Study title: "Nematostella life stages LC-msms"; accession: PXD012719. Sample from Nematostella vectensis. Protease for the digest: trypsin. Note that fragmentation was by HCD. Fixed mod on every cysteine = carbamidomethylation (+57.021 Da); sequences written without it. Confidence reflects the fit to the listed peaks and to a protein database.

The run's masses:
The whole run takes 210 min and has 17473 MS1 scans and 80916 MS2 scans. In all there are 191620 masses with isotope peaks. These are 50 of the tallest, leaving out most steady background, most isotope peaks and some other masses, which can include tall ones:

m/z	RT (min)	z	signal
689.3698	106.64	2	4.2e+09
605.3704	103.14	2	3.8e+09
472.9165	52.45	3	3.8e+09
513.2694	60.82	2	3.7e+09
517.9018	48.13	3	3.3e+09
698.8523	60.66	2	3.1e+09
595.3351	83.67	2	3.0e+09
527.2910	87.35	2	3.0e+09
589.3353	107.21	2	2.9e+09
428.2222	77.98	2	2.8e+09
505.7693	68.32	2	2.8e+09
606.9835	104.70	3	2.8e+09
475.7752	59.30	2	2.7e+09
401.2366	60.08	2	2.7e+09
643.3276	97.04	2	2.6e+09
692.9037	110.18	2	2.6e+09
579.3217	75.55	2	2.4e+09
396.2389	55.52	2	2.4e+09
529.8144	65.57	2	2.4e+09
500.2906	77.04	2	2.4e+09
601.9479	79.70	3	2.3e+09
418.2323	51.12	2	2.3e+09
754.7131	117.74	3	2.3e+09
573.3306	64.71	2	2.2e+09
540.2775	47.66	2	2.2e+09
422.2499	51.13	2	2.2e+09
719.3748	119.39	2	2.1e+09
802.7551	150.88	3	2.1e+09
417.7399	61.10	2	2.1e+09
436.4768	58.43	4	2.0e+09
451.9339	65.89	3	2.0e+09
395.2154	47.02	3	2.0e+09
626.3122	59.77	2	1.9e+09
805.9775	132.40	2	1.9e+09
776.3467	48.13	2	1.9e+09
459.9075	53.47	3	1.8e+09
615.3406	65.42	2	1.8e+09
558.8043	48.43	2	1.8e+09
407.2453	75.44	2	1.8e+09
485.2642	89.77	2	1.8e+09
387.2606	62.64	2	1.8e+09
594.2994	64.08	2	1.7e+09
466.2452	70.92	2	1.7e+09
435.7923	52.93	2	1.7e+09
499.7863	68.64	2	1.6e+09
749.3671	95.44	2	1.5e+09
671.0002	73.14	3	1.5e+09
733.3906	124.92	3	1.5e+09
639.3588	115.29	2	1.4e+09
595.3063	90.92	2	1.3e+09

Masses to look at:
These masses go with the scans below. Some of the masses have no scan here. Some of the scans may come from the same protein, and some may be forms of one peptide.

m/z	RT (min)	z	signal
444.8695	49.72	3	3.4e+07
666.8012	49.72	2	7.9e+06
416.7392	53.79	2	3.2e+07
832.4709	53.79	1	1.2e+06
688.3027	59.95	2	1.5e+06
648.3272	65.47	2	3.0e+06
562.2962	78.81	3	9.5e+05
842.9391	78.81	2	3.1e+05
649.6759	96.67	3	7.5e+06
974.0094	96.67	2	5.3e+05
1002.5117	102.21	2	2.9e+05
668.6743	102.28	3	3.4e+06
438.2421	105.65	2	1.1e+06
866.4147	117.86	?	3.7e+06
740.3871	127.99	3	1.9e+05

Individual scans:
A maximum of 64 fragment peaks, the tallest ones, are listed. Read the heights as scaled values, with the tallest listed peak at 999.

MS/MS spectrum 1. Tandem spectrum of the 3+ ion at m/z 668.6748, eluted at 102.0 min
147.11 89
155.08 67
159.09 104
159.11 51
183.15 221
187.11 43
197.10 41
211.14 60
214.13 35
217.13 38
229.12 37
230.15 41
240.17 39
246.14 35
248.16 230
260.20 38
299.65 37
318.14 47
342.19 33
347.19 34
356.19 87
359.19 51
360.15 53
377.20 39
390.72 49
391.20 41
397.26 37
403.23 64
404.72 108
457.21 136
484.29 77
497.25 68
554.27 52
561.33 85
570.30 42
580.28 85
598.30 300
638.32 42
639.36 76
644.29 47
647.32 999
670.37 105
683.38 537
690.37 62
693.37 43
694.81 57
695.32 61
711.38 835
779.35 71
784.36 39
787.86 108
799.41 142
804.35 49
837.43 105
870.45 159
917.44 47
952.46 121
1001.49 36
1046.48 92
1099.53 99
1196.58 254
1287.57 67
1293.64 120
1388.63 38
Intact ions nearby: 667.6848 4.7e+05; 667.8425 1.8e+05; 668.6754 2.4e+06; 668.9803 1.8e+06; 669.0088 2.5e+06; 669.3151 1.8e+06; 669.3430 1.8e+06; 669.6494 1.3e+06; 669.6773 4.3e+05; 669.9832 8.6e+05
Leading candidate: GRPGETLPPFDFEALETK [0.99]
Peak labels: 147.11: y1, 155.08: internal PG, 183.15: internal LP-CO, 197.10: b2-NH3, 211.14: internal LP, 214.13: b2, 230.15: y2-H2O, 248.16: y2, 299.65: b6++, 347.19: b7-H2O++, 356.19: b7++, 359.19: y3-H2O, 360.15: internal PFD, 377.20: y3, 404.72: b8++, 457.21: internal PPFD, 497.25: b5, 561.33: y5, 570.30: a6, 580.28: b6-H2O, 598.30: b6, 638.32: y11-H2O++, 647.32: y11++, 683.38: a7, 690.37: y6, 693.37: b7-H2O, 711.38: b7, 837.43: y7, 952.46: y8, 1099.53: y9, 1196.58: y10, 1293.64: y11

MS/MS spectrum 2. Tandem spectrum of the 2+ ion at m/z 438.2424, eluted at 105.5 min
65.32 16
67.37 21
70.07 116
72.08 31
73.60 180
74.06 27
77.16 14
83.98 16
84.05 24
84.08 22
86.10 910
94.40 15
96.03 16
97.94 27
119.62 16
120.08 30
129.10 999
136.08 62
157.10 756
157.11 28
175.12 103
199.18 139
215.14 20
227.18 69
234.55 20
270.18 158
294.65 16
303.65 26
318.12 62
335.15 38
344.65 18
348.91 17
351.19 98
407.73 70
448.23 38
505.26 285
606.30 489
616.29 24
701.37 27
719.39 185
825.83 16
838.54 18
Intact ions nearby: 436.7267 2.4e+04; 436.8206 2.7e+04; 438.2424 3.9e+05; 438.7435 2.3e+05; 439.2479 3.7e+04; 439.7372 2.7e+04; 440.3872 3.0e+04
Leading candidate: [Carbamyl]-ILTGICR [0.85]
Peak labels: 74.06: imm T, 86.10: imm L/I, 129.10: a1, 157.10: b1, 157.11: y1-H2O, 175.12: y1, 215.14: internal LT, 270.18: b2, 294.65: y5-H2O++, 303.65: y5++, 318.12: y2-NH3, 335.15: y2, 351.19: y6-H2O++, 448.23: y3, 505.26: y4, 606.30: y5, 701.37: b6, 719.39: y6

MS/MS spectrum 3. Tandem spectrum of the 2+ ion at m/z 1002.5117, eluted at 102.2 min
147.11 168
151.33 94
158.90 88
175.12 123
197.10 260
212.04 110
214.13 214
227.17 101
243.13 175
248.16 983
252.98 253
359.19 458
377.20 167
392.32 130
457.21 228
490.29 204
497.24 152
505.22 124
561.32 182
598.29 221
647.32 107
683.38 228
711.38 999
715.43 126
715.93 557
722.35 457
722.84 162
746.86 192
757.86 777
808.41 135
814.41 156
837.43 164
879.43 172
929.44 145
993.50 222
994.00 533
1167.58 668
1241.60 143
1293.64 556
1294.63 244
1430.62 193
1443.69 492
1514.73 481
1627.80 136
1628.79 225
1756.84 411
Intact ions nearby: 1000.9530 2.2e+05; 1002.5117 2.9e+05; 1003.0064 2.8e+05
Same neutral mass as scan 1, in a different charge state and at about the same time. The peaks in common include that scan's b7, y1, y2, y3, y5, y7, y11 and y11++.
Leading candidate: GRPGETLPPFDFEALETK [0.99]
Peak labels: 147.11: y1, 197.10: b2-NH3, 214.13: b2, 243.13: internal LE, 248.16: y2, 359.19: y3-H2O, 377.20: y3, 457.21: internal PPFD, 490.29: y4, 497.24: b5, 561.32: y5, 598.29: b6, 647.32: y11++, 683.38: a7, 711.38: b7, 722.35: b13++, 757.86: b14++, 814.41: b15++, 837.43: y7, 993.50: parent-H2O++, 994.00: parent-NH3++, 1167.58: b11, 1293.64: y11, 1443.69: b13, 1514.73: b14, 1627.80: b15, 1628.79: b15 isotope, 1756.84: b16

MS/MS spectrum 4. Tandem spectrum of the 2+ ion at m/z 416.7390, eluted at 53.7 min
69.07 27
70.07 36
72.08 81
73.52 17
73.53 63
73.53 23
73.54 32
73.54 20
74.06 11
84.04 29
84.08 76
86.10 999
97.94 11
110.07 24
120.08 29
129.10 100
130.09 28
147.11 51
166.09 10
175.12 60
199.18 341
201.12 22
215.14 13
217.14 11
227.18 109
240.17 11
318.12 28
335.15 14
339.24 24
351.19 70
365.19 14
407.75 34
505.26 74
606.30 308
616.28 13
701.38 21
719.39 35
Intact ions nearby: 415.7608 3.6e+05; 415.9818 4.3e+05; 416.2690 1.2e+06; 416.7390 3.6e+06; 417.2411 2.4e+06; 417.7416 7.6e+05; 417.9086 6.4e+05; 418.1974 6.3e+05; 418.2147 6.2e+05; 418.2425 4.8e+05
Against scan 2, the neutral mass is about 43.01 Da lighter. Recurring here: that scan's y1, y2, y4, y5 and y6. Moved by the same mass: scan 2's b2 to 227.18.
Leading candidate: ILTGICR [0.99]
Peak labels: 74.06: imm T, 86.10: imm L/I, 175.12: y1, 199.18: a2, 215.14: internal LT, 227.18: b2, 318.12: y2-NH3, 335.15: y2, 351.19: y6-H2O++, 505.26: y4, 606.30: y5, 701.38: y6-H2O, 719.39: y6

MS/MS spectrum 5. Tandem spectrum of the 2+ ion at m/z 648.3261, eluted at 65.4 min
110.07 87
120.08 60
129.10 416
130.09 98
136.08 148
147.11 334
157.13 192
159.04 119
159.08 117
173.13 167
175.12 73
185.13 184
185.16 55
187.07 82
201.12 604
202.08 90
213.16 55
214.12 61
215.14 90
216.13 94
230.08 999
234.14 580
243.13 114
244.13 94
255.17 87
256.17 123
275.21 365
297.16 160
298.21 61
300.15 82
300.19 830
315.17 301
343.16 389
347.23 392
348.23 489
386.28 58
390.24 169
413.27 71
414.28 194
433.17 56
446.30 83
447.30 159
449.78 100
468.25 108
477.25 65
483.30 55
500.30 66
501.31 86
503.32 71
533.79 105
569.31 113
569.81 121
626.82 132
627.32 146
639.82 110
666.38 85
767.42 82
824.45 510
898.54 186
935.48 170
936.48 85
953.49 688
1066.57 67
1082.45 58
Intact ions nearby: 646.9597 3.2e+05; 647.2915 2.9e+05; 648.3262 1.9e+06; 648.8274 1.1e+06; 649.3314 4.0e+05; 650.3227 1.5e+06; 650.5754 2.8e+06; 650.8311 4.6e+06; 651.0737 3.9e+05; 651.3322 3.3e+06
Leading candidate: [Carbamyl]-DAIEGTYIDKK [0.85]
Peak labels: 129.10: y1-H2O, 130.09: y1-NH3, 136.08: imm Y, 147.11: y1, 157.13: internal AI-CO, 159.04: b1, 159.08: internal GT, 185.13: internal AI, 187.07: internal EG, 202.08: a2, 215.14: internal IE-CO, 216.13: internal DK-CO, 230.08: b2, 243.13: internal IE, 244.13: internal DK, 275.21: y2, 300.15: internal IEG, 315.17: a3, 343.16: b3, 390.24: y3, 468.25: y8-H2O++, 477.25: y8++, 503.32: y4, 533.79: y9++, 569.31: y10++, 569.81: y10++ isotope, 639.82: parent-NH3++, 666.38: y5, 767.42: y6, 824.45: y7, 935.48: y8-H2O, 953.49: y8

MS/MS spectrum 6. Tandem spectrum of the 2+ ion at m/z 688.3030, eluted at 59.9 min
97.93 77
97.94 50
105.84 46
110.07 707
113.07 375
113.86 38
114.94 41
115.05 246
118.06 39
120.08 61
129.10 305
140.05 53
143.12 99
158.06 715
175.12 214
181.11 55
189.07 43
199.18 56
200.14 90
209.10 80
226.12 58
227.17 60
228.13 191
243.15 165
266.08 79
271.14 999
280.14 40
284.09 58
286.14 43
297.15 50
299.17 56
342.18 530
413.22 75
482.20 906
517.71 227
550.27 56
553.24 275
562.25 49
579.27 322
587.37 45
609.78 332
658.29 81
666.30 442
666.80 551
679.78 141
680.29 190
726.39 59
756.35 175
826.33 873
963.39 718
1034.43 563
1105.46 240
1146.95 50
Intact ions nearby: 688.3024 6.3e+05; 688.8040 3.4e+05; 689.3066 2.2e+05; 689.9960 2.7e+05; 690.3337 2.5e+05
Leading candidate: [Carbamyl]-NLAAHCSPCFR [0.90]
Peak labels: 110.07: imm H, 120.08: imm F, 158.06: b1, 175.12: y1, 181.11: internal AH-CO, 209.10: internal AH, 243.15: a2, 271.14: b2, 280.14: internal AAH, 342.18: b3, 413.22: b4, 482.20: y7++, 517.71: y8++, 550.27: b5, 553.24: y9++, 562.25: y4-NH3, 579.27: y4, 609.78: y10++, 666.30: y5, 679.78: parent-NH3++, 826.33: y6, 963.39: y7, 1034.43: y8, 1105.46: y9

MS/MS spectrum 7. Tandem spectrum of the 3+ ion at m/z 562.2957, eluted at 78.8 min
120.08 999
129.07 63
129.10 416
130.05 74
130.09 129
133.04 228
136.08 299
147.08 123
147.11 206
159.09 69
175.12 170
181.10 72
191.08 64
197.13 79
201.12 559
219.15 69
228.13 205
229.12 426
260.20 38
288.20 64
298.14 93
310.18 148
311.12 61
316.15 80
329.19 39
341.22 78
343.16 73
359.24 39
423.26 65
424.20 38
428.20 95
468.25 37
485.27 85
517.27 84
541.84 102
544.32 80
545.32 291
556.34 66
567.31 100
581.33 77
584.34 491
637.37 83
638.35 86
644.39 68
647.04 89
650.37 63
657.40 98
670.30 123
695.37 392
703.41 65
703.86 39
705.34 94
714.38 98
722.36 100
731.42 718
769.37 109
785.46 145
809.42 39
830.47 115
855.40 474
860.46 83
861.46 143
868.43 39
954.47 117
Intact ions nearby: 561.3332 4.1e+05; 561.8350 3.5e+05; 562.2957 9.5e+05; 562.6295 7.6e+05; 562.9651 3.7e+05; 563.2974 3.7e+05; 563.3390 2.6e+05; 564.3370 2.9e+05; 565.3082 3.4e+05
Leading candidate: KIENVFVCGGSALYK [0.99]
Peak labels: 120.08: imm F, 129.10: y1-H2O, 130.09: y1-NH3, 133.04: imm C(cam), 136.08: imm Y, 147.08: y2-NH3++, 147.11: y1, 310.18: y2, 343.16: internal ENV, 423.26: y3, 428.20: y8++, 468.25: b4-NH3, 485.27: b4, 556.34: a5, 567.31: b5-NH3, 581.33: y5, 584.34: b5, 638.35: y6, 695.37: y7, 703.41: a6, 714.38: b6-NH3, 731.42: b6, 830.47: b7, 855.40: y8, 954.47: y9

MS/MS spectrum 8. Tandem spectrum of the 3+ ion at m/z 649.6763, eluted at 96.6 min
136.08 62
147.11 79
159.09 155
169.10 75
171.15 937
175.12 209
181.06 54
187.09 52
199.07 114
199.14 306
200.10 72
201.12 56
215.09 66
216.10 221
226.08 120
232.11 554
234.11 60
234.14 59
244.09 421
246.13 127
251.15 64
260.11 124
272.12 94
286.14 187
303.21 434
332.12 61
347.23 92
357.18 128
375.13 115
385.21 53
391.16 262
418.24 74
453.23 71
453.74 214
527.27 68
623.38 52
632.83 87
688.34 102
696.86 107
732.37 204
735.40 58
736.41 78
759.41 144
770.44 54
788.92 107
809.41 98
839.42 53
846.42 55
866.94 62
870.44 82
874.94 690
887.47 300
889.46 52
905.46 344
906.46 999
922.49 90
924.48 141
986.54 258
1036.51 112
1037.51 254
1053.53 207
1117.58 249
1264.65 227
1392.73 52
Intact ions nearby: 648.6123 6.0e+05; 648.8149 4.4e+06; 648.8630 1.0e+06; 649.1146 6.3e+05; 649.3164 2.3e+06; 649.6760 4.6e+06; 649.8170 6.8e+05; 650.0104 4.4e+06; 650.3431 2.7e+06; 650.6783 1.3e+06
Leading candidate: VVGDLAQFMVQNNLDKR [0.99]
Peak labels: 171.15: a2, 175.12: y1, 199.14: b2, 200.10: internal AQ, 272.12: internal VGD, 286.14: internal GDL, 303.21: y2, 357.18: internal GDLA, 385.21: internal VGDL, 418.24: y3, 632.83: y10++, 688.34: y11-NH3++, 696.86: y11++, 732.37: y12++, 759.41: y6, 788.92: y13++, 846.42: y14++, 870.44: y7-NH3, 874.94: y15++, 887.47: y7, 924.48: y16++, 986.54: y8, 1117.58: y9, 1264.65: y10

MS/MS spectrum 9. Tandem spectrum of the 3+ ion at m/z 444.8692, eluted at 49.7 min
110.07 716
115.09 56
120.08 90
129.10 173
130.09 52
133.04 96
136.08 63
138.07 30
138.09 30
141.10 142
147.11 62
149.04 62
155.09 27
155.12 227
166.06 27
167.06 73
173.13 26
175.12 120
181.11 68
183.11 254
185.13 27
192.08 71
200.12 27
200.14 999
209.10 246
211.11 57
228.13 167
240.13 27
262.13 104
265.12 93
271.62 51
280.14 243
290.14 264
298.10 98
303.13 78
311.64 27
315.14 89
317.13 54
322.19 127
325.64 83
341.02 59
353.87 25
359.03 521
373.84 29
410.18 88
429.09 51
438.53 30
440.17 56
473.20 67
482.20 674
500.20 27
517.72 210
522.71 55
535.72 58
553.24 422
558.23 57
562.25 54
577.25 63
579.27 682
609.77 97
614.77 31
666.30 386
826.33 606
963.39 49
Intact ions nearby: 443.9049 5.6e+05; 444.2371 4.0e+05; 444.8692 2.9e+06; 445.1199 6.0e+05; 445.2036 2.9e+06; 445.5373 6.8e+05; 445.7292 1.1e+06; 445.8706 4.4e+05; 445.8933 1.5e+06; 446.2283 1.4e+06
Relative to scan 6, this peptide measures about 43.01 Da lighter. Recurring here: scan 6's y4, y5, y6, y7, y7++, y8++, y9++ and y10++. Moved by the same mass: scan 6's b2 to 228.13.
Leading candidate: NLAAHCSPCFR [0.99]
Peak labels: 110.07: imm H, 120.08: imm F, 133.04: imm C(cam), 175.12: y1, 181.11: internal AH-CO, 185.13: internal LA, 200.14: a2, 209.10: internal AH, 211.11: b2-NH3, 228.13: b2, 280.14: internal AAH, 290.14: y4++, 298.10: internal HC, 322.19: y2, 325.64: b6-NH3++, 440.17: internal AAHC, 482.20: y7++, 517.72: y8++, 553.24: y9++, 562.25: y4-NH3, 579.27: y4, 609.77: y10++, 666.30: y5, 826.33: y6, 963.39: y7

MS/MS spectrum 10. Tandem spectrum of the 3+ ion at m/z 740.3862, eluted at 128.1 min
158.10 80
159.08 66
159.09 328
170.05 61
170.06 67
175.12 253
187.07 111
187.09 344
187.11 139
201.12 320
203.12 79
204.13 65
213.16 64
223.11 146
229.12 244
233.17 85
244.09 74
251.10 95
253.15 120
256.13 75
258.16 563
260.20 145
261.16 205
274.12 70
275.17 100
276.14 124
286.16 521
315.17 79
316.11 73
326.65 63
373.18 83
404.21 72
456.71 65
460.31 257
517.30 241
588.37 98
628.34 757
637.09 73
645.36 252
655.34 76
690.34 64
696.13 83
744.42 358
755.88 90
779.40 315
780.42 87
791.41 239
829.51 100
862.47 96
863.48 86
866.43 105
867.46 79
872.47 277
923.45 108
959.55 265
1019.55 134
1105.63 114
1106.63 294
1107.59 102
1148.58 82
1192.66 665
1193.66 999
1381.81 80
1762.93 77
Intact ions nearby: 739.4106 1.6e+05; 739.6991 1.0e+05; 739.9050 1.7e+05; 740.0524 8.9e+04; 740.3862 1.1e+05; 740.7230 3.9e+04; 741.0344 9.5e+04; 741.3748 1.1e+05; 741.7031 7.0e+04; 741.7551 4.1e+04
Leading candidate: LFLNGPEIGEEFQVQLEAGK isolated at M+1 [0.80]; else LFLN[Deamidated]GPEIGEEFQVQLEAGK [0.15]
Peak labels (top candidate): 187.11: y2-NH3, 204.13: y2, 233.17: a2, 261.16: b2, 275.17: y3, 316.11: internal GEE, 404.21: y4, 517.30: y5, 645.36: y6, 744.42: y7, 867.46: b8-NH3, 1019.55: y9, 1148.58: y10

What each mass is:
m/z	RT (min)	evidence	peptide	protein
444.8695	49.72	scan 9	NLAAHCSPCFR	Small ribosomal subunit protein uS17 (A7RL80)
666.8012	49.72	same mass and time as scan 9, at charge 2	NLAAHCSPCFR	Small ribosomal subunit protein uS17 (A7RL80)
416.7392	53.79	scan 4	ILTGICR	Small ribosomal subunit protein uS17 (A7RL80)
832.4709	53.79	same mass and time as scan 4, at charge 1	ILTGICR	Small ribosomal subunit protein uS17 (A7RL80)
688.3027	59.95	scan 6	[Carbamyl]-NLAAHCSPCFR	Small ribosomal subunit protein uS17 (A7RL80)
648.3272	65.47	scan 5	[Carbamyl]-DAIEGTYIDKK	Small ribosomal subunit protein uS17 (A7RL80)
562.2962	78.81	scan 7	KIENVFVCGGSALYK	dihydrofolate reductase (A7SCT0)
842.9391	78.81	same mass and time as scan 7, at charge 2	KIENVFVCGGSALYK	dihydrofolate reductase (A7SCT0)
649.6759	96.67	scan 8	VVGDLAQFMVQNNLDKR	Pyruvate carboxylase (A7RIZ1)
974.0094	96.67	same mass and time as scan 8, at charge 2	VVGDLAQFMVQNNLDKR	Pyruvate carboxylase (A7RIZ1)
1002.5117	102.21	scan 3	GRPGETLPPFDFEALETK	Pyruvate carboxylase (A7RIZ1)
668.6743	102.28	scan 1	GRPGETLPPFDFEALETK	Pyruvate carboxylase (A7RIZ1)
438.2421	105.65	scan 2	[Carbamyl]-ILTGICR	Small ribosomal subunit protein uS17 (A7RL80)
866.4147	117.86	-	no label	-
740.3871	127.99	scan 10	LFLNGPEIGEEFQVQLEAGK isolated at M+1 (uncertain)	Pyruvate carboxylase (A7RIZ1)

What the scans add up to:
- Scans 1, 3, 8 and 10: 3 peptides of Pyruvate carboxylase (NEMVEDRAFT_v1g178585, A7RIZ1). These scans cover residues 931-947, 994-1011 and 1056-1075 of its 1200 residues.
- Scans 2, 4, 5, 6 and 9: 3 peptides of Small ribosomal subunit protein uS17 (NEMVEDRAFT_v1g239074, A7RL80). These scans cover residues 47-57, 70-76 and 106-116 of its 159 residues.